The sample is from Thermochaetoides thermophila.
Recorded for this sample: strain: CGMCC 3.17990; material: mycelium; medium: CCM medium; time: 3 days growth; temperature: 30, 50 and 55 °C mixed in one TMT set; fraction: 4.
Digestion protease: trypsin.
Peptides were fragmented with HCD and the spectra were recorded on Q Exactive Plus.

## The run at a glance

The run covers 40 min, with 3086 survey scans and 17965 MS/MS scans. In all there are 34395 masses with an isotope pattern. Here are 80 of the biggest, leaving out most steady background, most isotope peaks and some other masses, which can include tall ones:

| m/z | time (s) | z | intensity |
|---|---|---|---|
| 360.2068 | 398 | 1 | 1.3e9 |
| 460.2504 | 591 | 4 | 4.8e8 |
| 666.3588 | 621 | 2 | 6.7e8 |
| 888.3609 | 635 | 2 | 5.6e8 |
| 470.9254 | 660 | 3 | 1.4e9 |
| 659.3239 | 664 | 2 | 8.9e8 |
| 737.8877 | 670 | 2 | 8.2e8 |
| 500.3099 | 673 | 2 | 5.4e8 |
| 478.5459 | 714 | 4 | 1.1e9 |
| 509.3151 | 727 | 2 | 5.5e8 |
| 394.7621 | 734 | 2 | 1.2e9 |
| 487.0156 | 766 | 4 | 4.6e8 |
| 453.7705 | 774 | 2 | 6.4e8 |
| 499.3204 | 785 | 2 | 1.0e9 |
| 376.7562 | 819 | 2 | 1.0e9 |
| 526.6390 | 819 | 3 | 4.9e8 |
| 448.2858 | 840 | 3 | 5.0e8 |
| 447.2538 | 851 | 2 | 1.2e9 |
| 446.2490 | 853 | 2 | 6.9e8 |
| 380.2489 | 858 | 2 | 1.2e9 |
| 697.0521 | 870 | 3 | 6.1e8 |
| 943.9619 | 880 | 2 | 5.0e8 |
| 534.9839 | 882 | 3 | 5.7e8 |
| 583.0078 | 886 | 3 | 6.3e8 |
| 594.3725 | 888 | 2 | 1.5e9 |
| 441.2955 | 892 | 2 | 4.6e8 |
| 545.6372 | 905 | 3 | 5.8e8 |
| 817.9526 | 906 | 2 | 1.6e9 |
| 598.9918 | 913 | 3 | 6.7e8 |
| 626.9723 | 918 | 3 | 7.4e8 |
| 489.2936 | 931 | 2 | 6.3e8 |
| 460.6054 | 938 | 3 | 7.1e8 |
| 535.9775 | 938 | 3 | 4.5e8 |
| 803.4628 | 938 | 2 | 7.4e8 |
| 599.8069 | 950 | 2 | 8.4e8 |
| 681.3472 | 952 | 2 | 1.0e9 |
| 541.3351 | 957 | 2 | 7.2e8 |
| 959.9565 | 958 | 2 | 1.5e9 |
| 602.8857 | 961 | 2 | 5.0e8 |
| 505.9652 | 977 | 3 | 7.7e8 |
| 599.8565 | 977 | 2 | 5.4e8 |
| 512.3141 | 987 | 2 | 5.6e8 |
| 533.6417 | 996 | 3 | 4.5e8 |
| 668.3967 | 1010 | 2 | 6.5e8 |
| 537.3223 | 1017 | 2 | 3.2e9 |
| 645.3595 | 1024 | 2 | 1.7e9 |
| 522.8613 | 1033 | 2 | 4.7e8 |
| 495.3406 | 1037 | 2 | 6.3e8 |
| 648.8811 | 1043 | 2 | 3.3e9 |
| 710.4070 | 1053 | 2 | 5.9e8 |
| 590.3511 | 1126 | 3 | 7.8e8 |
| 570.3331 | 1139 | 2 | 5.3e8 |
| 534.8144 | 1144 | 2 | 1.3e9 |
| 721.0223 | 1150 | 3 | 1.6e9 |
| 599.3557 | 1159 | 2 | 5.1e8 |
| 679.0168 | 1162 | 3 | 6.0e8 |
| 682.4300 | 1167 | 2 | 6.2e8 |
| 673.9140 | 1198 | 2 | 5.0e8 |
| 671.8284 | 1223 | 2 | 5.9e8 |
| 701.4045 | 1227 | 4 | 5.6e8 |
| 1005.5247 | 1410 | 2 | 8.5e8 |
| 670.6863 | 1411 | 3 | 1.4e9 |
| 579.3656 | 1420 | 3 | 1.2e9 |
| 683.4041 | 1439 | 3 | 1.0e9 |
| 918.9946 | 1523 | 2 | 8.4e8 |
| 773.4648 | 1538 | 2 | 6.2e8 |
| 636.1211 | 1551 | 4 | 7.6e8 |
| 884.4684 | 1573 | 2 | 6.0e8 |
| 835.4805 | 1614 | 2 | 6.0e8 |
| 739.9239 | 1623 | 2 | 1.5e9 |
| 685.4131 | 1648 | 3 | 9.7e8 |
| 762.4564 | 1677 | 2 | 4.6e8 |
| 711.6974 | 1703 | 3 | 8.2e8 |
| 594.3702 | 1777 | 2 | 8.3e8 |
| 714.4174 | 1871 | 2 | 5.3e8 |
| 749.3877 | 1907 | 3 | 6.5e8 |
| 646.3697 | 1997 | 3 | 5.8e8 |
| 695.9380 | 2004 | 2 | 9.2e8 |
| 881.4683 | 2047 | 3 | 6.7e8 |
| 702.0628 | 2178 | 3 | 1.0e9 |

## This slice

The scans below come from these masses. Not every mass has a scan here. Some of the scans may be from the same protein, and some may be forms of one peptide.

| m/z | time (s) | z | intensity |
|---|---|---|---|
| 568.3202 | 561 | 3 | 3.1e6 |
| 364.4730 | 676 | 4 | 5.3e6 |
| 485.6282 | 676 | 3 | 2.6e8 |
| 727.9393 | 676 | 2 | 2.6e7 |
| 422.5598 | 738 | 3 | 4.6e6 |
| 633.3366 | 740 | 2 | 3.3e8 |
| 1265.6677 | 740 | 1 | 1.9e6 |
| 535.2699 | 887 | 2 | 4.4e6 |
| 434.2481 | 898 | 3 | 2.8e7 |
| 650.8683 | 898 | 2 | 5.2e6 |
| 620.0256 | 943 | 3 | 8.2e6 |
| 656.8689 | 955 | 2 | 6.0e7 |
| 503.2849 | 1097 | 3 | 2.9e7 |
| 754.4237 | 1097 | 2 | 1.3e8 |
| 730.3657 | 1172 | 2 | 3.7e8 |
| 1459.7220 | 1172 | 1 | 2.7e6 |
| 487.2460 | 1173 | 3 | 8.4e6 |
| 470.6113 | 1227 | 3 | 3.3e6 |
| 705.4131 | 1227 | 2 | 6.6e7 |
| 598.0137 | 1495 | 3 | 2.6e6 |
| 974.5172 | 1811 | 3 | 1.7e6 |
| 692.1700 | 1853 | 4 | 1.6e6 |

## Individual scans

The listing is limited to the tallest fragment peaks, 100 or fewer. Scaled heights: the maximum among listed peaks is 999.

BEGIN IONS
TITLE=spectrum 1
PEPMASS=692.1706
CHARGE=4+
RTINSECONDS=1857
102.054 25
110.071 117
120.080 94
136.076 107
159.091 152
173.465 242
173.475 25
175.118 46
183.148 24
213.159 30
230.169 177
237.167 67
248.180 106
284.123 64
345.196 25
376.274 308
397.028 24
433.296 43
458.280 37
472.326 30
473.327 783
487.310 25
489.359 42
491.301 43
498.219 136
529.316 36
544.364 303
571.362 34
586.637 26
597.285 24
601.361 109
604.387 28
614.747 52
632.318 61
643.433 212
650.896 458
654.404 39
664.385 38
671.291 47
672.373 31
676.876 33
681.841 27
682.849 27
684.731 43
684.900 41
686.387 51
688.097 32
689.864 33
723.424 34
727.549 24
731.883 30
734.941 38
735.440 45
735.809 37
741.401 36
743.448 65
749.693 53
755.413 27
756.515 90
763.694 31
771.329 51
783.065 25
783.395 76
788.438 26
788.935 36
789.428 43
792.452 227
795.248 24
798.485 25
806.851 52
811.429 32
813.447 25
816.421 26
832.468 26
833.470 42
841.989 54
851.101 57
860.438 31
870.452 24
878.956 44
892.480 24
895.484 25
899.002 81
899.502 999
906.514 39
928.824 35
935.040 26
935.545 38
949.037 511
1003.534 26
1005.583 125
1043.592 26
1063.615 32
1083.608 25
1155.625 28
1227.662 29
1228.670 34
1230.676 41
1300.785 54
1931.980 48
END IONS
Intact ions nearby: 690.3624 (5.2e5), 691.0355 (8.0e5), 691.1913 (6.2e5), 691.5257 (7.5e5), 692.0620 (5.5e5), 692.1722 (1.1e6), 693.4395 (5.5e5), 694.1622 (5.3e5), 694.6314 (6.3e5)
First choice: (+229.16)-DLTK(+229.16)VE(+57.02)VPADVDVILVAPK(+229.16), 60%; else something unlisted, 40%
Source protein: Ketol-acid reductoisomerase, mitochondrial (CTHT_0051680, G0SDG3, Chaetomium thermophilum), if the peptide is right
Peaks accounted for:
- internal VI, 213.159
- cleaved tag, 230.169
- y2++, 237.167
- internal PAD, 284.123
- b1, 345.196
- y1, 376.274
- b2, 458.280
- y2, 473.327
- internal PADVD, 498.219
- y3, 544.364
- internal PADVDV, 597.285
- b6++, 601.361
- y4, 643.433
- b7++, 650.896
- b9++, 734.941
- b9++ M+1, 735.440
- y5, 756.515
- b10++, 792.452
- b11-NH3++, 833.470
- b11++, 841.989
- b12++, 899.502
- b13++, 949.037
- b14++, 1005.583
- b7, 1300.785

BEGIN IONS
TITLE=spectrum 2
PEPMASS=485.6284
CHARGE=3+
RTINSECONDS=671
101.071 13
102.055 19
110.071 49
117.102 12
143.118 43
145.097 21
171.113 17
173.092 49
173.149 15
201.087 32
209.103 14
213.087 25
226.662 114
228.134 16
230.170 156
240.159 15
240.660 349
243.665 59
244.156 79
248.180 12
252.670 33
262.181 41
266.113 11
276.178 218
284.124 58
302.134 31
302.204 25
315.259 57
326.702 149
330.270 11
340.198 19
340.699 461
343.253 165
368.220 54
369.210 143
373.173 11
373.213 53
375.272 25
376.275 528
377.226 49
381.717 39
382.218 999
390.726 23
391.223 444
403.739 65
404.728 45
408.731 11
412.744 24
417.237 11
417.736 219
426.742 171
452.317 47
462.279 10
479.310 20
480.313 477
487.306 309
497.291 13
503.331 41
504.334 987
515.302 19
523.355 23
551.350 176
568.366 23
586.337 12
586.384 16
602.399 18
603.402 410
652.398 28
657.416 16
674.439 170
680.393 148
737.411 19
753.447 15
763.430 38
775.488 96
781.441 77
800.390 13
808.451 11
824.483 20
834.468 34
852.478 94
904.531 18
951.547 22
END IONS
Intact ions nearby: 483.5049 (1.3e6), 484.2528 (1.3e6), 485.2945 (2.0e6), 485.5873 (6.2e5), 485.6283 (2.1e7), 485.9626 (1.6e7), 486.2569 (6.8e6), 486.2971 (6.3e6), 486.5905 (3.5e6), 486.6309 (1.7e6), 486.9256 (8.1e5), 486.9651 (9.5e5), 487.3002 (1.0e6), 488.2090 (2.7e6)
First choice: (+229.16)-IHAETAVQK(+229.16), 99%
Source protein: Band 7 domain-containing protein (CTHT_0019930, G0S372, Chaetomium thermophilum)
Peaks accounted for:
- imm Q, 101.071
- imm E, 102.055
- imm H, 110.071
- internal AV-CO, 143.118
- internal TA-CO, 145.097
- internal AV, 171.113
- internal TA, 173.092
- internal AE, 201.087
- internal HA, 209.103
- internal VQ, 228.134
- cleaved tag, 230.170
- b2++, 240.660
- y2-NH3++, 244.156
- y2++, 252.670
- b3++, 276.178
- internal AET-H2O, 284.124
- internal AET, 302.134
- y3++, 302.204
- a1, 315.259
- b4++, 340.699
- b1, 343.253
- internal AETA, 373.173
- y1, 376.275
- b5-H2O++, 382.218
- b5++, 391.223
- b6-H2O++, 417.736
- b6++, 426.742
- a2, 452.317
- b2, 480.313
- y2-NH3, 487.306
- y2, 504.334
- a3, 523.355
- b3, 551.350
- y3, 603.402
- a4, 652.398
- y4-NH3, 657.416
- y4, 674.439
- b4, 680.393
- a5, 753.447
- b5-H2O, 763.430
- y5, 775.488
- b5, 781.441
- a6, 824.483
- b6-H2O, 834.468
- b6, 852.478
- y6, 904.531
- b7, 951.547

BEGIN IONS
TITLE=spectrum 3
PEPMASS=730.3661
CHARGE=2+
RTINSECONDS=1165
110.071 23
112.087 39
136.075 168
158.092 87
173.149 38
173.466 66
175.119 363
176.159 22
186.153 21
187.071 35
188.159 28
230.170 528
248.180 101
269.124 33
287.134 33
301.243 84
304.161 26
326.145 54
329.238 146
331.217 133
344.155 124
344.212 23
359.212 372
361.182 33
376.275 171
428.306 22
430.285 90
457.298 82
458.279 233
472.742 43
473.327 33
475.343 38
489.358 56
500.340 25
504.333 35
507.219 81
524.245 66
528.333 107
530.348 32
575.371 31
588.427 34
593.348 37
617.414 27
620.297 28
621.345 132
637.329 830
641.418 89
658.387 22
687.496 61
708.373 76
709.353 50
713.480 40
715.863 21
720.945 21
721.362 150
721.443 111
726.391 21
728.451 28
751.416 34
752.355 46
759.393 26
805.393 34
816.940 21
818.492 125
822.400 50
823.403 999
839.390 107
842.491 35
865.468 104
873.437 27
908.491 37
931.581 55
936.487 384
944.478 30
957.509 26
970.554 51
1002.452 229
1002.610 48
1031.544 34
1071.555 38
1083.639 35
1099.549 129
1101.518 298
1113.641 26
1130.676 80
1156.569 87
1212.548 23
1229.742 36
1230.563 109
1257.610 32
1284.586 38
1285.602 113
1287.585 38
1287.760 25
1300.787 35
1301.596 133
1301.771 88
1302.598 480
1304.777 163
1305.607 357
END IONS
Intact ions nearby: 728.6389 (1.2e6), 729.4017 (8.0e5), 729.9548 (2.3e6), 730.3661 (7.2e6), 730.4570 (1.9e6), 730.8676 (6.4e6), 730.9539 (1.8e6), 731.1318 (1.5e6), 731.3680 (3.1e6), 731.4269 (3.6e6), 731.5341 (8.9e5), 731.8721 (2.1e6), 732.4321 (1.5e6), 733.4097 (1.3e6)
First choice: (+229.16)-EVYSDLYGER, 99%
Source protein: Ketol-acid reductoisomerase, mitochondrial (CTHT_0051680, G0SDG3, Chaetomium thermophilum)
Peaks accounted for:
- imm R-NH3, 112.087
- imm Y, 136.075
- y1-NH3, 158.092
- y1, 175.119
- internal GE, 187.071
- cleaved tag, 230.170
- y2-NH3, 287.134
- y2, 304.161
- a1, 331.217
- y3-NH3, 344.155
- b1, 359.212
- y3, 361.182
- a2, 430.285
- b2, 458.279
- y4-NH3, 507.219
- y4, 524.245
- a3, 593.348
- y5-NH3, 620.297
- b3, 621.345
- y5, 637.329
- b4, 708.373
- p-H2O++, 721.362
- y6, 752.355
- b5-H2O, 805.393
- b5, 823.403
- y7, 839.390
- a6, 908.491
- b6, 936.487
- y8, 1002.452
- a7, 1071.555
- b7, 1099.549
- y9, 1101.518
- b8, 1156.569
- a9, 1257.610
- b9, 1285.602
Probable second peptide in the scan: (+229.16)-VQAISNQLK(+229.16), 2+, precursor 729.95. Ions: y1 376.275, b2 457.298, y2 489.358, b3 528.333, y3 617.414, b4 641.418, b5 728.451, y5 818.492, b6 842.491, y6 931.581, b7 970.554, y7 1002.610, b8 1083.639, y8 1130.676

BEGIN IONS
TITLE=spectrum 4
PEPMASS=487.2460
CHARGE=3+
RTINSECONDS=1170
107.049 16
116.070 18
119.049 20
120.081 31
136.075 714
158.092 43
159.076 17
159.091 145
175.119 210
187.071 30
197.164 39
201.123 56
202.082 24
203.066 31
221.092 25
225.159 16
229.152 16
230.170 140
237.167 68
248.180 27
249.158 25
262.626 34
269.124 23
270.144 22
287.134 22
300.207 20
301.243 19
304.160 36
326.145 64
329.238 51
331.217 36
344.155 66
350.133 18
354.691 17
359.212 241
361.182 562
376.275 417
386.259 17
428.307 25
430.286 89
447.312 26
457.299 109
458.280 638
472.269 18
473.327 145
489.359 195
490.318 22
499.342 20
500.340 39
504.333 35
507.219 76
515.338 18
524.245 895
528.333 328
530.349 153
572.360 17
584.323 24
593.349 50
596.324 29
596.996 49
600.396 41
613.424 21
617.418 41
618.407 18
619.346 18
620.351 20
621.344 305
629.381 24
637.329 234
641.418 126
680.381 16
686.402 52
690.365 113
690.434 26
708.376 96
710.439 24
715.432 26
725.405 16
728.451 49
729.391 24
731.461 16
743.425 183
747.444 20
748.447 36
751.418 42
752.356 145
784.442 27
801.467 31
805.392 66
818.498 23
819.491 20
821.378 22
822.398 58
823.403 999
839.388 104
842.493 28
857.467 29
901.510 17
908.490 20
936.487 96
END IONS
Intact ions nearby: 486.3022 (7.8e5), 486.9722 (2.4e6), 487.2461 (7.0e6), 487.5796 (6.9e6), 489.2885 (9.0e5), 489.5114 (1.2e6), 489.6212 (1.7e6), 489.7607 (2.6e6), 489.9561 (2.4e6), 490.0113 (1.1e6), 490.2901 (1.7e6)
The same neutral mass as scan 3, at another charge and at about the same time. Recurring here: scan 3's b6, y1, y2, y3, y4, y5, y6 and y7.
First choice: (+229.16)-EVYSDLYGER, 99%
Source protein: Ketol-acid reductoisomerase, mitochondrial (CTHT_0051680, G0SDG3, Chaetomium thermophilum)
Peaks accounted for:
- imm Y, 136.075
- y1-NH3, 158.092
- internal GE-CO, 159.076
- y1, 175.119
- internal GE, 187.071
- internal SD, 203.066
- internal YG, 221.092
- cleaved tag, 230.170
- y4++, 262.626
- y2-NH3, 287.134
- y2, 304.160
- a1, 331.217
- y3-NH3, 344.155
- internal YGE, 350.133
- b1, 359.212
- y3, 361.182
- a2, 430.286
- b2, 458.280
- y4-NH3, 507.219
- y4, 524.245
- a3, 593.349
- b3, 621.344
- y5, 637.329
- a4, 680.381
- b4-H2O, 690.365
- b4, 708.376
- y6, 752.356
- b5-H2O, 805.392
- y7-H2O, 821.378
- b5, 823.403
- y7, 839.388
- a6, 908.490
- b6, 936.487
Probable second peptide in the scan: (+229.16)-VQAISNQLK(+229.16), 3+, precursor 486.97. Ions: y1 376.275, b2 457.299, y2 489.359, b3 528.333, y3 617.418, b4 641.418, b5 728.451, y4 731.461, b6 842.493

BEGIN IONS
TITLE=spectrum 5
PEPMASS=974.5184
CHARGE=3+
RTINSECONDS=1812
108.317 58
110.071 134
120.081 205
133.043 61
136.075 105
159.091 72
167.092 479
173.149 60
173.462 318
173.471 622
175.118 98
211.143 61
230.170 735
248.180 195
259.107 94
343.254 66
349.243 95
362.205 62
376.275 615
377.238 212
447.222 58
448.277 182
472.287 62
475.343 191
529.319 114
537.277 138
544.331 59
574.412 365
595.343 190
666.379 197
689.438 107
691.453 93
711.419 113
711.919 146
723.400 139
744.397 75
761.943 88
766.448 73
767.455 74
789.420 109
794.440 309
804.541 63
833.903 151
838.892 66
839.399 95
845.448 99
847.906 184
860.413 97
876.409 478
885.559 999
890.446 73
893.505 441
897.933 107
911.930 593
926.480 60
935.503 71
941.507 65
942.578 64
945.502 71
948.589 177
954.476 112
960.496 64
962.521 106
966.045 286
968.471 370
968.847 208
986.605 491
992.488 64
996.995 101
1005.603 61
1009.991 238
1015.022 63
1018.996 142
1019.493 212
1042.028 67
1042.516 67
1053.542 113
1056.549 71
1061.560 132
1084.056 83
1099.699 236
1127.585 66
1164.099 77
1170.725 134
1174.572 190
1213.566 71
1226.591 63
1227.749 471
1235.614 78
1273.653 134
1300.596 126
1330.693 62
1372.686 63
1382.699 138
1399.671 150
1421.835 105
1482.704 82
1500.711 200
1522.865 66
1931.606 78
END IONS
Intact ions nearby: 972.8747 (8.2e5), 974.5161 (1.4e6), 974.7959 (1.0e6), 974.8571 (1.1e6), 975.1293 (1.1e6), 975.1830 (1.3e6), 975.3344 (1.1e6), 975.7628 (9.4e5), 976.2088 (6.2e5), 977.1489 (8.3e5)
First choice: (+229.16)-FAFAGAVC(+57.02)C(+57.02)SVTH(+57.02)GALTPVDVVK(+229.16), 90%
Source protein: Putative mitochondrial phosphate carrier protein (CTHT_0005820, G0RY88, Chaetomium thermophilum)
Peaks accounted for:
- imm H, 110.071
- imm F, 120.081
- imm C(cam), 133.043
- cleaved tag, 230.170
- a1, 349.243
- y1, 376.275
- b1, 377.238
- b2, 448.277
- y2, 475.343
- y3, 574.412
- b3, 595.343
- b4, 666.379
- y4, 689.438
- y11++, 711.419
- y11++ M+1, 711.919
- b5, 723.400
- y12++, 761.943
- a6, 766.448
- b6, 794.440
- b13-H2O++, 838.892
- b13-H2O++ M+1, 839.399
- b13++, 847.906
- b14++, 876.409
- y6, 885.559
- b7, 893.505
- b15++, 911.930
- b16++, 968.471
- p-NH3+++, 968.847
- y7, 986.605
- b17-H2O++, 1009.991
- y16++, 1015.022
- b17++, 1018.996
- b17++ M+1, 1019.493
- b8, 1053.542
- y8, 1099.699
- y20++, 1164.099
- y9, 1170.725
- b20++, 1174.572
- b9, 1213.566
- y10, 1227.749
- b10, 1300.596
- b11, 1399.671
- y11, 1421.835
- b12-H2O, 1482.704
- b12, 1500.711
- y12, 1522.865

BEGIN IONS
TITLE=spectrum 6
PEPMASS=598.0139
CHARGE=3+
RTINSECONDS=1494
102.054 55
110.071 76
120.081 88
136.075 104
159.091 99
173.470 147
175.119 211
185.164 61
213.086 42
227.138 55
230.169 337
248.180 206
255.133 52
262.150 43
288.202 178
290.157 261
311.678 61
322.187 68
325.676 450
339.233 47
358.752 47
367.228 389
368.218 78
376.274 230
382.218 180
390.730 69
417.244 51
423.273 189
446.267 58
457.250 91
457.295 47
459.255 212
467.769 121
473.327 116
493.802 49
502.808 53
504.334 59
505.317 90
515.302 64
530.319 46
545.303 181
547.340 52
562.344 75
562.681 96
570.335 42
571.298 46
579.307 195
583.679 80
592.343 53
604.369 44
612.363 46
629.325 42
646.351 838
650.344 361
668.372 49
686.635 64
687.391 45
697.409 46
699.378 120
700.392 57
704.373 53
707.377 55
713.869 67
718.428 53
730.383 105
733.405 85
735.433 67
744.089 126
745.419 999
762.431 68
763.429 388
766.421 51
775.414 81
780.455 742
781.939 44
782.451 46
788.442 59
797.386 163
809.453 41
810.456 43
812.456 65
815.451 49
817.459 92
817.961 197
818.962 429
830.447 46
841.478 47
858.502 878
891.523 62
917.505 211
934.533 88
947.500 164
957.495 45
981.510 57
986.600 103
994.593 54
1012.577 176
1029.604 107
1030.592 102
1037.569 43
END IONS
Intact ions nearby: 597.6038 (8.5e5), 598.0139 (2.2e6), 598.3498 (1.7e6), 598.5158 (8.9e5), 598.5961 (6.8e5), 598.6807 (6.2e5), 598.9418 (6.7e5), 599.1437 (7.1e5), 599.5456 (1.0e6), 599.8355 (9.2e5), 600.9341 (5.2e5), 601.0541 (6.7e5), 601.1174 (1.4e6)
First choice: (+229.16)-NLFEVDEAIK(+229.16)R, 85%; else something unlisted, 15%
Source protein: Ketol-acid reductoisomerase, mitochondrial (CTHT_0051680, G0SDG3, Chaetomium thermophilum)
Peaks accounted for:
- imm E, 102.054
- imm F, 120.081
- y1, 175.119
- cleaved tag, 230.169
- y4++, 358.752
- y5++, 423.273
- b2, 457.295
- y7++, 530.319
- p-NH3+++, 592.343
- b3, 604.369
- y9++, 668.372
- b4, 733.405
- b10++, 809.453
- b5-NH3, 815.451
- b6, 947.500

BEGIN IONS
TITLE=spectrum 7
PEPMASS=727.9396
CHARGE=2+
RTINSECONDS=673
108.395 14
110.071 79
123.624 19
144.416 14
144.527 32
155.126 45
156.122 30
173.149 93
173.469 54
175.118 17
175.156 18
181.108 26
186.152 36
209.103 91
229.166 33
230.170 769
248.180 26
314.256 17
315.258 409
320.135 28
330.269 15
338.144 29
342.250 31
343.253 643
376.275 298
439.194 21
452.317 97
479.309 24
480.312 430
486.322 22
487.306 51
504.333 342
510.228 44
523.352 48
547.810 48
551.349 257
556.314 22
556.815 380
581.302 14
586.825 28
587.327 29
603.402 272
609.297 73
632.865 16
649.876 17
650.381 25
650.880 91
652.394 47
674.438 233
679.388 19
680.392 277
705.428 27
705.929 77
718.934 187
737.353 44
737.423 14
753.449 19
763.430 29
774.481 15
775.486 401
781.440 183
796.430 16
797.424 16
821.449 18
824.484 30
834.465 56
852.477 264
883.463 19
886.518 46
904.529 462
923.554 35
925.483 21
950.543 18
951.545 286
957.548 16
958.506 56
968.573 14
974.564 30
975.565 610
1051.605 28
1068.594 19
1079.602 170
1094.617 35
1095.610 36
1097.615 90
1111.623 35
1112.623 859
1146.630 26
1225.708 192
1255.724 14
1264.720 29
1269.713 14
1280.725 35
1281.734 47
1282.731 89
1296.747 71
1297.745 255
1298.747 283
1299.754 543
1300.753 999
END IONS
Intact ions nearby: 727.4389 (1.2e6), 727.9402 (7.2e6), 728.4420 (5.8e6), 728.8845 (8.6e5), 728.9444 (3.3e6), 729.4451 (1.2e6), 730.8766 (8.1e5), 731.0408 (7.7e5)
The same neutral mass as scan 2, at another charge and at about the same time. Recurring here: scan 2's b6, b7, y1, y2, y3, y4, y5 and y6.
First choice: (+229.16)-IHAETAVQK(+229.16), 99%
Source protein: Band 7 domain-containing protein (CTHT_0019930, G0S372, Chaetomium thermophilum)
Peaks accounted for:
- imm H, 110.071
- internal HA-CO, 181.108
- internal HA, 209.103
- cleaved tag, 230.170
- a1, 315.258
- internal HAE-H2O, 320.135
- internal HAE, 338.144
- b1, 343.253
- y1, 376.275
- internal HAET, 439.194
- a2, 452.317
- b2, 480.312
- y2-H2O, 486.322
- y2-NH3, 487.306
- y2, 504.333
- a3, 523.352
- y8-H2O++, 547.810
- b3, 551.349
- y8++, 556.815
- y3, 603.402
- a4, 652.394
- y4, 674.438
- b4, 680.392
- p-H2O++, 718.934
- a5, 753.449
- b5-H2O, 763.430
- y5, 775.486
- b5, 781.440
- a6, 824.484
- b6-H2O, 834.465
- b6, 852.477
- y6-H2O, 886.518
- y6, 904.529
- a7, 923.554
- b7, 951.545
- y7-H2O, 957.548
- y7, 975.565
- a8, 1051.605
- b8, 1079.602
- y8-H2O, 1094.617
- y8, 1112.623

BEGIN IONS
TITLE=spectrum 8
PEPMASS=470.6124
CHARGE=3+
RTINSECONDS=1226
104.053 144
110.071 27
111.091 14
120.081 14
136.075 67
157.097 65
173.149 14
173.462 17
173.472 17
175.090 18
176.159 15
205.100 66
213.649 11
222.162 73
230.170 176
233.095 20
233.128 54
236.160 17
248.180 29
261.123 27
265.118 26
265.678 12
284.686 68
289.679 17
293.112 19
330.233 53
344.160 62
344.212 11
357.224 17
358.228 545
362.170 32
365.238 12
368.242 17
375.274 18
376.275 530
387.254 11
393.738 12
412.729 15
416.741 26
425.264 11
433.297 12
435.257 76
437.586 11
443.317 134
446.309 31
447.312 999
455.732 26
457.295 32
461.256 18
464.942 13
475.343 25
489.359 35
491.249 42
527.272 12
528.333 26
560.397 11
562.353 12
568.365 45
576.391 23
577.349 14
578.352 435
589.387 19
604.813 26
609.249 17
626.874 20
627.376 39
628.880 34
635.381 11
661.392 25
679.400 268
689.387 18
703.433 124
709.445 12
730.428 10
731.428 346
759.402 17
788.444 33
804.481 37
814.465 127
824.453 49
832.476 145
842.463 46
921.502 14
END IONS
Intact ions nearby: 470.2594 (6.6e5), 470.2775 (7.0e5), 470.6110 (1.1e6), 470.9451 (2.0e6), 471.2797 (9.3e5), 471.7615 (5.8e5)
First choice: (+229.16)-QIPYTMAK(+229.16), 99%
Source protein: Putative mitochondrial phosphate carrier protein (CTHT_0005820, G0RY88, Chaetomium thermophilum)
Peaks accounted for:
- imm M, 104.053
- imm Y, 136.075
- internal TM-CO, 205.100
- cleaved tag, 230.170
- internal TM, 233.095
- internal PY-CO, 233.128
- internal PY, 261.123
- internal YT, 265.118
- y3++, 289.679
- a1, 330.233
- internal PYT-H2O, 344.160
- b1, 358.228
- internal PYT, 362.170
- y1, 376.275
- y5-H2O++, 412.729
- a2, 443.317
- y2, 447.312
- y6-H2O++, 461.256
- b3, 568.365
- y3, 578.352
- y4-H2O, 661.392
- y4, 679.400
- a4, 703.433
- b4, 731.428
- a5, 804.481
- b5-H2O, 814.465
- y5-H2O, 824.453
- b5, 832.476
- y5, 842.463
- y6-H2O, 921.502

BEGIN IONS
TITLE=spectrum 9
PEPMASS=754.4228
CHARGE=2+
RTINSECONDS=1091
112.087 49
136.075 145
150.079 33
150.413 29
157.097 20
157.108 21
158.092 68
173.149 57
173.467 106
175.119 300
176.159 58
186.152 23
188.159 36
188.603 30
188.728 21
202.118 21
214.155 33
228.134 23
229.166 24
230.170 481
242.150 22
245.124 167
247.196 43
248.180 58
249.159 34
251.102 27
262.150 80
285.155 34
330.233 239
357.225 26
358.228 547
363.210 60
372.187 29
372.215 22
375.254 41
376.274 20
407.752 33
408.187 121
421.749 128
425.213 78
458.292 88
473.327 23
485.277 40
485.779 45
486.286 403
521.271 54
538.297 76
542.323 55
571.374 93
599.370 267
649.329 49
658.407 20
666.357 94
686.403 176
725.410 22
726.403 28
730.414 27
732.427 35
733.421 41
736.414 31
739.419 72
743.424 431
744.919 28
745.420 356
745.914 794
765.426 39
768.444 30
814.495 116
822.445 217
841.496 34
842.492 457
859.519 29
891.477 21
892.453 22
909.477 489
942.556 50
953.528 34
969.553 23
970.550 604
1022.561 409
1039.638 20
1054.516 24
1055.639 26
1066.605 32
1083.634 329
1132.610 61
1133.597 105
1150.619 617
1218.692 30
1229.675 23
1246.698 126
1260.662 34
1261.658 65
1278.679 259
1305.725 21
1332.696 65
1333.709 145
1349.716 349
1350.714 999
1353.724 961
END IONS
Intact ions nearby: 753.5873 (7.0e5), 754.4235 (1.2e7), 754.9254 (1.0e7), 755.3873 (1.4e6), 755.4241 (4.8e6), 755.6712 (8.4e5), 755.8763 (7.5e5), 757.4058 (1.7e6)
First choice: (+229.16)-QQLSGVQLYSR, 99%
Source protein: Putative mitochondrial phosphate carrier protein (CTHT_0005820, G0RY88, Chaetomium thermophilum)
Peaks accounted for:
- imm R-NH3, 112.087
- imm Y, 136.075
- internal GV, 157.097
- y1-H2O, 157.108
- y1-NH3, 158.092
- y1, 175.119
- internal QL-CO, 214.155
- internal VQ, 228.134
- cleaved tag, 230.170
- internal QL, 242.150
- y2-NH3, 245.124
- internal YS, 251.102
- y2, 262.150
- internal GVQ, 285.155
- a1, 330.233
- b1, 358.228
- internal SGVQ, 372.187
- y3-NH3, 408.187
- y3, 425.213
- a2, 458.292
- b2, 486.286
- y4-NH3, 521.271
- y4, 538.297
- a3, 571.374
- b3, 599.370
- y5-NH3, 649.329
- a4, 658.407
- y5, 666.357
- b4, 686.403
- b5-H2O, 725.410
- b5-NH3, 726.403
- b5, 743.424
- p-H2O++, 745.420
- p-NH3++, 745.914
- y6, 765.426
- a6, 814.495
- y7, 822.445
- b6, 842.492
- y8-NH3, 892.453
- y8, 909.477
- a7, 942.556
- b7-NH3, 953.528
- b7, 970.550
- y9, 1022.561
- a8, 1055.639
- b8-NH3, 1066.605
- b8, 1083.634
- y10-H2O, 1132.610
- y10-NH3, 1133.597
- y10, 1150.619
- b9-NH3, 1229.675
- b9, 1246.698

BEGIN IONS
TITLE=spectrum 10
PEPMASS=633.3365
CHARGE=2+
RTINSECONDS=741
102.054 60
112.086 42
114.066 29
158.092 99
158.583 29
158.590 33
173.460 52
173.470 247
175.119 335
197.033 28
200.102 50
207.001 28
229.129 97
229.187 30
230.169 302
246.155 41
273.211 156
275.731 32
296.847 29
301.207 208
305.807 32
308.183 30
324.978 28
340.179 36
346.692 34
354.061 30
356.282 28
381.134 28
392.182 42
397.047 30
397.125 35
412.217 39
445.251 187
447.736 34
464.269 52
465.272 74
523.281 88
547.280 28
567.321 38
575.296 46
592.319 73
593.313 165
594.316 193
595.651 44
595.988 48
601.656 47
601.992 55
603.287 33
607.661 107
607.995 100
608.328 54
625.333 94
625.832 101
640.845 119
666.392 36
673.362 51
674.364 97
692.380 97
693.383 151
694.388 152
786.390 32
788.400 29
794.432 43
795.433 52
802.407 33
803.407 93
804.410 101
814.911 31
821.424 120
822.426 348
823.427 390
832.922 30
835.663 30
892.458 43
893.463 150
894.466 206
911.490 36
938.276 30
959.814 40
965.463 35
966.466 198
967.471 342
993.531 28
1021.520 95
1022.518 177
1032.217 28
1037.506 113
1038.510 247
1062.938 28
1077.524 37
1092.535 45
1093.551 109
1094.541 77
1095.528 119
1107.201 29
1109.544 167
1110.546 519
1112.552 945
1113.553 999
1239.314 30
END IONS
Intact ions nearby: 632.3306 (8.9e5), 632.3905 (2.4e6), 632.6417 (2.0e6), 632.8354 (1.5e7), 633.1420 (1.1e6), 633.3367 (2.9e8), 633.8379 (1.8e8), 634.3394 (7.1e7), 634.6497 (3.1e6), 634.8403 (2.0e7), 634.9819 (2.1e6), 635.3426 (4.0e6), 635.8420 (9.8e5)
First choice: (+229.16)-AYEVEAQAR, 99%
Source protein: Band 7 domain-containing protein (CTHT_0019930, G0S372, Chaetomium thermophilum)
Peaks accounted for:
- imm E, 102.054
- imm R-NH3, 112.086
- y1-NH3, 158.092
- y1, 175.119
- y2-NH3, 229.129
- cleaved tag, 230.169
- y2, 246.155
- a1, 273.211
- b1, 301.207
- y4, 445.251
- b2, 464.269
- b3-H2O, 575.296
- b3, 593.313
- y6, 673.362
- b4-H2O, 674.364
- b4, 692.380
- y7, 802.407
- b5-H2O, 803.407
- b5, 821.424
- b6, 892.458
- y8, 965.463

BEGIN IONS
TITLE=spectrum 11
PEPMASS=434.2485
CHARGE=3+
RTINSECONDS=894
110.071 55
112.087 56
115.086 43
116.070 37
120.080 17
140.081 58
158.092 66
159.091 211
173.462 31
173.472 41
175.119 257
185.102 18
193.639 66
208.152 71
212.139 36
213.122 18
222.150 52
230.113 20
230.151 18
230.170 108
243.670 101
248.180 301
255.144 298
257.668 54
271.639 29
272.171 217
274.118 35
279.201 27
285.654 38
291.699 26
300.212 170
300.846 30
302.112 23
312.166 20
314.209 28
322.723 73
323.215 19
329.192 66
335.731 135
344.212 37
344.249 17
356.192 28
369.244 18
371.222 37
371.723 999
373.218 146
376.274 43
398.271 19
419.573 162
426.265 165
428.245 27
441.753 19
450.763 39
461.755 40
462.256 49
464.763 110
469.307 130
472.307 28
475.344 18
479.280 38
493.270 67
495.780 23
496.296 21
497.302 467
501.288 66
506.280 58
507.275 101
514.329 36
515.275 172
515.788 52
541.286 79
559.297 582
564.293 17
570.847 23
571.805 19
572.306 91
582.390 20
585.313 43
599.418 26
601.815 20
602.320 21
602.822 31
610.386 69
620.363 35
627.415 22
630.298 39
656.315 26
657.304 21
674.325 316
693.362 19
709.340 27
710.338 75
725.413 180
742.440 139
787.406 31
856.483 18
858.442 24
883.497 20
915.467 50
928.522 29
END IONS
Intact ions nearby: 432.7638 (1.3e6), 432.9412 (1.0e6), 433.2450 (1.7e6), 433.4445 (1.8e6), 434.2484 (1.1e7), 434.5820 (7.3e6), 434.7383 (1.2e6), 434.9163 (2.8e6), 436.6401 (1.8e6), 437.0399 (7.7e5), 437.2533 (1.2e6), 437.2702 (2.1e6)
First choice: (+229.16)-RGAIDWTPR, 99%
Source protein: Ketol-acid reductoisomerase, mitochondrial (CTHT_0051680, G0SDG3, Chaetomium thermophilum)
Peaks accounted for:
- imm R-NH3, 112.087
- y1-NH3, 158.092
- imm W, 159.091
- y1, 175.119
- b1++, 193.639
- b2++, 222.150
- cleaved tag, 230.170
- y2-NH3, 255.144
- b3++, 257.668
- y4-NH3++, 271.639
- y2, 272.171
- internal DW-CO, 274.118
- internal DW, 302.112
- b4++, 314.209
- y3-NH3, 356.192
- b5++, 371.723
- y3, 373.218
- b2-NH3, 426.265
- p-H2O+++, 428.245
- b6++, 464.763
- b3-NH3, 497.302
- b7-H2O++, 506.280
- b3, 514.329
- y4-H2O, 541.286
- y4, 559.297
- a4, 599.418
- b4-NH3, 610.386
- b4, 627.415
- y5-H2O, 656.315
- y5-NH3, 657.304
- y5, 674.325
- b5-NH3, 725.413
- b5, 742.440
- y6, 787.406
- y7, 858.442
- y8, 915.467
- b6, 928.522

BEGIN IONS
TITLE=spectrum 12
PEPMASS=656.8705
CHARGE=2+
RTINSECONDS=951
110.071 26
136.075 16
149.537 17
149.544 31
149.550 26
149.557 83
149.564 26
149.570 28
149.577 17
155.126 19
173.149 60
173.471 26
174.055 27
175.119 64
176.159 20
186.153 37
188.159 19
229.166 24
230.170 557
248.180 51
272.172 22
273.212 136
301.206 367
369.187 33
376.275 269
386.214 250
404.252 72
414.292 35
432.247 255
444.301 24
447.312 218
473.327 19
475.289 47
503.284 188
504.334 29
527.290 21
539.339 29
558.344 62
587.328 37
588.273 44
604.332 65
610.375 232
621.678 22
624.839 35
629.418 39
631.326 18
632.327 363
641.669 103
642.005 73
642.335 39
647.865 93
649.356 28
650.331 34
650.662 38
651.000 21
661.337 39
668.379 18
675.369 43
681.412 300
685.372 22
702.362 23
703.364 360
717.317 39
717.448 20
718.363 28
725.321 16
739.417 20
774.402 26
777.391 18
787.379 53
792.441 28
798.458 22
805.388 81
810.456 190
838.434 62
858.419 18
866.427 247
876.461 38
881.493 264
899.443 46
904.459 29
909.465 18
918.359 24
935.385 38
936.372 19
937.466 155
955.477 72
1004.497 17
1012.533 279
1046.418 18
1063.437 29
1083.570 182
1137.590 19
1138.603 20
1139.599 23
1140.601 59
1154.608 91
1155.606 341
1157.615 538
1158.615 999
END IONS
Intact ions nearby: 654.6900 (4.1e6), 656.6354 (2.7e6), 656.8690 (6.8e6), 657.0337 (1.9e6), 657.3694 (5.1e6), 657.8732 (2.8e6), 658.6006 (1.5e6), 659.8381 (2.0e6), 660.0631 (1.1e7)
First choice: (+229.16)-AMAEAYAK(+229.16), 99%
Source protein: Band 7 domain-containing protein (CTHT_0019930, G0S372, Chaetomium thermophilum)
Peaks accounted for:
- imm Y, 136.075
- cleaved tag, 230.170
- a1, 273.212
- b1, 301.206
- y1, 376.275
- a2, 404.252
- b2, 432.247
- y2, 447.312
- a3, 475.289
- b3, 503.284
- a4, 604.332
- y3, 610.375
- b4, 632.327
- p-H2O++, 647.865
- a5, 675.369
- y4, 681.412
- b5, 703.364
- y5-H2O, 792.441
- y5, 810.456
- a6, 838.434
- b6, 866.427
- y6, 881.493
- a7, 909.465
- b7, 937.466
- y7, 1012.533

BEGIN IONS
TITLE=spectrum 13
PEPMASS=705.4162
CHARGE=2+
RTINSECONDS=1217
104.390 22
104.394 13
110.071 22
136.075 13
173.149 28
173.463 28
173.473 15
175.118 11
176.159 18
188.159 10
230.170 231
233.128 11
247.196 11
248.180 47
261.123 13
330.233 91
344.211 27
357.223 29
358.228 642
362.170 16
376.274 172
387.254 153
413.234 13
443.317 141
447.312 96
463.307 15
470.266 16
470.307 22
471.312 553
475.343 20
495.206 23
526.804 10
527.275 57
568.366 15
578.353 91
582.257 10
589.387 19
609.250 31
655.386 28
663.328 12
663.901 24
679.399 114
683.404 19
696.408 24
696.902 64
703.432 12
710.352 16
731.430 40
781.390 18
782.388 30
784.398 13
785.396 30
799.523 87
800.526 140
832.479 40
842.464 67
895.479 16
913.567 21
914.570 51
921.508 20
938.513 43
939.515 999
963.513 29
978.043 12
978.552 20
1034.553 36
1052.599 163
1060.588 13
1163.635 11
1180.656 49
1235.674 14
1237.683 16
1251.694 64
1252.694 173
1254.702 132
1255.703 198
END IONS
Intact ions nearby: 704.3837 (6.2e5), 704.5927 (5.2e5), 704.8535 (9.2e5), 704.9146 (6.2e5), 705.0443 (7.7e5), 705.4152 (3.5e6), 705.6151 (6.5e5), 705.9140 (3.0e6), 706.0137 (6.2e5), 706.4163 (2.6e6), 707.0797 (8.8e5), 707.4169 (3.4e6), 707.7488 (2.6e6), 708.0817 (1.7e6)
Same neutral mass as scan 8, in a different charge state and at about the same time. Shared peaks include that scan's b3, b4, b5, y1, y2, y3, y4 and y5.
First choice: (+229.16)-QIPYTMAK(+229.16), 99%
Source protein: Putative mitochondrial phosphate carrier protein (CTHT_0005820, G0RY88, Chaetomium thermophilum)
Peaks accounted for:
- imm Y, 136.075
- cleaved tag, 230.170
- internal PY-CO, 233.128
- internal PY, 261.123
- a1, 330.233
- b1, 358.228
- internal PYT, 362.170
- y1, 376.274
- a2, 443.317
- y2, 447.312
- y6++, 470.266
- b2, 471.312
- y7++, 526.804
- b3, 568.366
- y3, 578.353
- y4, 679.399
- p-H2O++, 696.408
- p-NH3++, 696.902
- a4, 703.432
- b4, 731.430
- b5, 832.479
- y5, 842.464
- y6-H2O, 921.508
- y6, 939.515
- b6, 963.513
- b7, 1034.553
- y7, 1052.599

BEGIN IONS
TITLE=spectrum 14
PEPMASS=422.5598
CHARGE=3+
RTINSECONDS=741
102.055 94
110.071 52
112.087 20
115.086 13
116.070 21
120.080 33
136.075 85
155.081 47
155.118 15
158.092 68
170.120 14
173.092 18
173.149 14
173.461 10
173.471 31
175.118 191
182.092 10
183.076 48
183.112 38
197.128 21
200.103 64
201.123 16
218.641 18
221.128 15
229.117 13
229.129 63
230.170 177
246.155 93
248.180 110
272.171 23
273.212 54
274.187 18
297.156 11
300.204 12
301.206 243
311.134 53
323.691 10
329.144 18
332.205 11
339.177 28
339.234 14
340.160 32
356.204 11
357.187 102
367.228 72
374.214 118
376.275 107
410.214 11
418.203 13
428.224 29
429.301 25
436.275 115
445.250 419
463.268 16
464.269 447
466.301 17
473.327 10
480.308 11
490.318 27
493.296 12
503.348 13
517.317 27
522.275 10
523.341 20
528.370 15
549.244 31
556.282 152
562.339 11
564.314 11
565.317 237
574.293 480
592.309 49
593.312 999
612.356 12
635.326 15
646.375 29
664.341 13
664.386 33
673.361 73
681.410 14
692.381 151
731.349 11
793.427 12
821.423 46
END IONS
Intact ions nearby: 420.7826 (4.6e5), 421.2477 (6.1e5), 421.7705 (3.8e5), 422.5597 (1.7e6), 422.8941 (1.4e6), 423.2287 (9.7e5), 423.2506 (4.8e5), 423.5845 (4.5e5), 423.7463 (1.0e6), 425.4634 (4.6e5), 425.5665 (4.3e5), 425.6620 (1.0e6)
The same neutral mass as scan 10, in a different charge state and at about the same time. The peaks in common include that scan's b2, b3, b4, b5, y1, y2, y4 and y6.
First choice: (+229.16)-AYEVEAQAR, 99%
Source protein: Band 7 domain-containing protein (CTHT_0019930, G0S372, Chaetomium thermophilum)
Peaks accounted for:
- imm E, 102.055
- imm R-NH3, 112.087
- imm Y, 136.075
- y1-NH3, 158.092
- y1, 175.118
- internal AQ, 200.103
- internal EV-CO, 201.123
- internal EV, 229.117
- y2-NH3, 229.129
- cleaved tag, 230.170
- y2, 246.155
- a1, 273.212
- b1, 301.206
- internal EAQ-H2O, 311.134
- internal EAQ, 329.144
- y3-H2O, 356.204
- y3-NH3, 357.187
- y3, 374.214
- y4-NH3, 428.224
- a2, 436.275
- y4, 445.250
- b2, 464.269
- y5-H2O, 556.282
- a3, 565.317
- y5, 574.293
- b3, 593.312
- a4, 664.386
- y6, 673.361
- b4, 692.381
- a5, 793.427
- b5, 821.423

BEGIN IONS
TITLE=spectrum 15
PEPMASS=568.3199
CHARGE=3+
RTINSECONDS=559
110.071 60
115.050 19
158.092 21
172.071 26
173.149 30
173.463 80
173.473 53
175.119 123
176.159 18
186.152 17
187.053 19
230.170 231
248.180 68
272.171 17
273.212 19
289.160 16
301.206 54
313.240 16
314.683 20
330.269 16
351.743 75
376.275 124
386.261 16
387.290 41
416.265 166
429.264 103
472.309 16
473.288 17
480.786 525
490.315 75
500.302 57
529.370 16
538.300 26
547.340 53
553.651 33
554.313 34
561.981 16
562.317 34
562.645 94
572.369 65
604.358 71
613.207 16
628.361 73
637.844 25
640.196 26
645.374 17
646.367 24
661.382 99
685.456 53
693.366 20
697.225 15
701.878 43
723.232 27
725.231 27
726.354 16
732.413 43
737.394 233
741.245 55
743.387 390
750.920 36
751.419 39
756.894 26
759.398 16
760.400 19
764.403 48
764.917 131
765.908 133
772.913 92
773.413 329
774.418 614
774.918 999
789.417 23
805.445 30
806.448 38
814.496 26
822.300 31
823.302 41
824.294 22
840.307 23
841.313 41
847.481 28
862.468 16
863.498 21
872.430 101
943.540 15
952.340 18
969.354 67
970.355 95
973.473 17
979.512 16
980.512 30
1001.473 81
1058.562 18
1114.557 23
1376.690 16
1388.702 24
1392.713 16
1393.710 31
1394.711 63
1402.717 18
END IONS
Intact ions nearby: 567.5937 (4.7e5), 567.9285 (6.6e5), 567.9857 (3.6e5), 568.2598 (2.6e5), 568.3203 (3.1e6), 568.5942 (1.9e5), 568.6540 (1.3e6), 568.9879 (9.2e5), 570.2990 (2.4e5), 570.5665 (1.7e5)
First choice: unassigned

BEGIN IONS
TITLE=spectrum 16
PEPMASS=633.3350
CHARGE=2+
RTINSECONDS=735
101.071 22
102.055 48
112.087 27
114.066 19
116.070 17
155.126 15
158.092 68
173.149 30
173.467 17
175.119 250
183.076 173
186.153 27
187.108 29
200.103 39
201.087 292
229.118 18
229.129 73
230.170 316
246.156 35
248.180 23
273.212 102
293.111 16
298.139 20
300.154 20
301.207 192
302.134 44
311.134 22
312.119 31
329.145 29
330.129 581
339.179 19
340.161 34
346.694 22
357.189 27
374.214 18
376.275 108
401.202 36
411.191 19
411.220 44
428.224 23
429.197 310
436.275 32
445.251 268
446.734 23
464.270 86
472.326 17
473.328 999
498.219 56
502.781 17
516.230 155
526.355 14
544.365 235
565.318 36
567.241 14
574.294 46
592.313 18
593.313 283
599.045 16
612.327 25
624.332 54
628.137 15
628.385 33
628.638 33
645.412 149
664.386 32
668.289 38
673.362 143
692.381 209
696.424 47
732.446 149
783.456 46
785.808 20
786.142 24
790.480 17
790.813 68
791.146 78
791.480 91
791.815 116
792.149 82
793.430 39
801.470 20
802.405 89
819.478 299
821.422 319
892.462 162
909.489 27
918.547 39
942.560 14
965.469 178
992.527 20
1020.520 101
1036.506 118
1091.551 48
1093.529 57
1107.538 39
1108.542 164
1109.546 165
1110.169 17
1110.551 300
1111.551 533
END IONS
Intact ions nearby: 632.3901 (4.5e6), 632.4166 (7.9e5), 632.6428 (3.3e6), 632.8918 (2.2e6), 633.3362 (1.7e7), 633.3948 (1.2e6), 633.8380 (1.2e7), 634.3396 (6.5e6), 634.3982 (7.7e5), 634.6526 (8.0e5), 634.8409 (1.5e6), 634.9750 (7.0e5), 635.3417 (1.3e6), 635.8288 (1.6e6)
Same neutral mass as scan 14, in a different charge state and at about the same time. The peaks in common include that scan's b4, b5, y1, y2, y3, y4, y5 and y6.
First choice: (+229.16)-AYEVEAQAR, 99%
Source protein: Band 7 domain-containing protein (CTHT_0019930, G0S372, Chaetomium thermophilum)
Peaks accounted for:
- imm Q, 101.071
- imm E, 102.055
- imm R-NH3, 112.087
- y1-NH3, 158.092
- y1, 175.119
- y2-NH3, 229.129
- cleaved tag, 230.170
- y2, 246.156
- a1, 273.212
- internal VEA, 300.154
- b1, 301.207
- internal EAQ-H2O, 311.134
- internal EAQ, 329.145
- y3-NH3, 357.189
- y3, 374.214
- y4-NH3, 428.224
- internal EVEA, 429.197
- a2, 436.275
- y4, 445.251
- b2, 464.270
- a3, 565.318
- y5, 574.294
- b3, 593.313
- p-H2O++, 624.332
- a4, 664.386
- y6, 673.362
- b4, 692.381
- a5, 793.430
- y7, 802.405
- b5, 821.422
- b6, 892.462
- y8, 965.469
- a7, 992.527
- b7, 1020.520
- b8, 1091.551

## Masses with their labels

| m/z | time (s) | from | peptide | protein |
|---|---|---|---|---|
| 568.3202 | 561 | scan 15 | unknown | - |
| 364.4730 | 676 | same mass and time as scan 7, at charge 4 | (+229.16)-IHAETAVQK(+229.16) | Band 7 domain-containing protein (G0S372) |
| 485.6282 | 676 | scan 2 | (+229.16)-IHAETAVQK(+229.16) | Band 7 domain-containing protein (G0S372) |
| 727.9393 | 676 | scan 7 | (+229.16)-IHAETAVQK(+229.16) | Band 7 domain-containing protein (G0S372) |
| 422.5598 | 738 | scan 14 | (+229.16)-AYEVEAQAR | Band 7 domain-containing protein (G0S372) |
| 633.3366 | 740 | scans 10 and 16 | (+229.16)-AYEVEAQAR | Band 7 domain-containing protein (G0S372) |
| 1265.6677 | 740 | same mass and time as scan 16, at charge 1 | (+229.16)-AYEVEAQAR | Band 7 domain-containing protein (G0S372) |
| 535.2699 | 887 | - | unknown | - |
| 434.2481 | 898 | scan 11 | (+229.16)-RGAIDWTPR | Ketol-acid reductoisomerase, mitochondrial (G0SDG3) |
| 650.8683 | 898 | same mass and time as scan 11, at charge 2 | (+229.16)-RGAIDWTPR | Ketol-acid reductoisomerase, mitochondrial (G0SDG3) |
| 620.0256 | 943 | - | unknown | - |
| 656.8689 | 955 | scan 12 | (+229.16)-AMAEAYAK(+229.16) | Band 7 domain-containing protein (G0S372) |
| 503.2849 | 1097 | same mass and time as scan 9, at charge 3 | (+229.16)-QQLSGVQLYSR | Putative mitochondrial phosphate carrier protein (G0RY88) |
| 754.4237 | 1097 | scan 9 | (+229.16)-QQLSGVQLYSR | Putative mitochondrial phosphate carrier protein (G0RY88) |
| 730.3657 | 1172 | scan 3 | (+229.16)-EVYSDLYGER | Ketol-acid reductoisomerase, mitochondrial (G0SDG3) |
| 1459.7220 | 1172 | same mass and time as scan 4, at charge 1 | (+229.16)-EVYSDLYGER | Ketol-acid reductoisomerase, mitochondrial (G0SDG3) |
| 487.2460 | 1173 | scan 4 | (+229.16)-EVYSDLYGER | Ketol-acid reductoisomerase, mitochondrial (G0SDG3) |
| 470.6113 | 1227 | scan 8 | (+229.16)-QIPYTMAK(+229.16) | Putative mitochondrial phosphate carrier protein (G0RY88) |
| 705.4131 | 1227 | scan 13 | (+229.16)-QIPYTMAK(+229.16) | Putative mitochondrial phosphate carrier protein (G0RY88) |
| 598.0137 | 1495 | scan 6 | (+229.16)-NLFEVDEAIK(+229.16)R | Ketol-acid reductoisomerase, mitochondrial (G0SDG3) |
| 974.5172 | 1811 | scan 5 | (+229.16)-FAFAGAVC(+57.02)C(+57.02)SVTH(+57.02)GALTPVDVVK(+229.16) | Putative mitochondrial phosphate carrier protein (G0RY88) |
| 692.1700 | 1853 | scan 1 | (+229.16)-DLTK(+229.16)VE(+57.02)VPADVDVILVAPK(+229.16) (uncertain) | Ketol-acid reductoisomerase, mitochondrial (G0SDG3), if the peptide is right |

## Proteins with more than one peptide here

- Scans 2, 7, 10, 12, 14 and 16: 3 peptides of Band 7 domain-containing protein (CTHT_0019930, G0S372, Chaetomium thermophilum). These scans cover residues 259-267, 349-357 and 460-467 of its 582 residues.
- Scans 3, 4, 6 and 11: 3 peptides of Ketol-acid reductoisomerase, mitochondrial (CTHT_0051680, G0SDG3, Chaetomium thermophilum). These scans cover residues 136-146, 260-269 and 331-339 of its 405 residues. Scan 1 may belong here too.
- Scans 5, 8, 9 and 13: 3 peptides of Putative mitochondrial phosphate carrier protein (CTHT_0005820, G0RY88, Chaetomium thermophilum). These scans cover residues 7-40 and 178-185 of its 293 residues.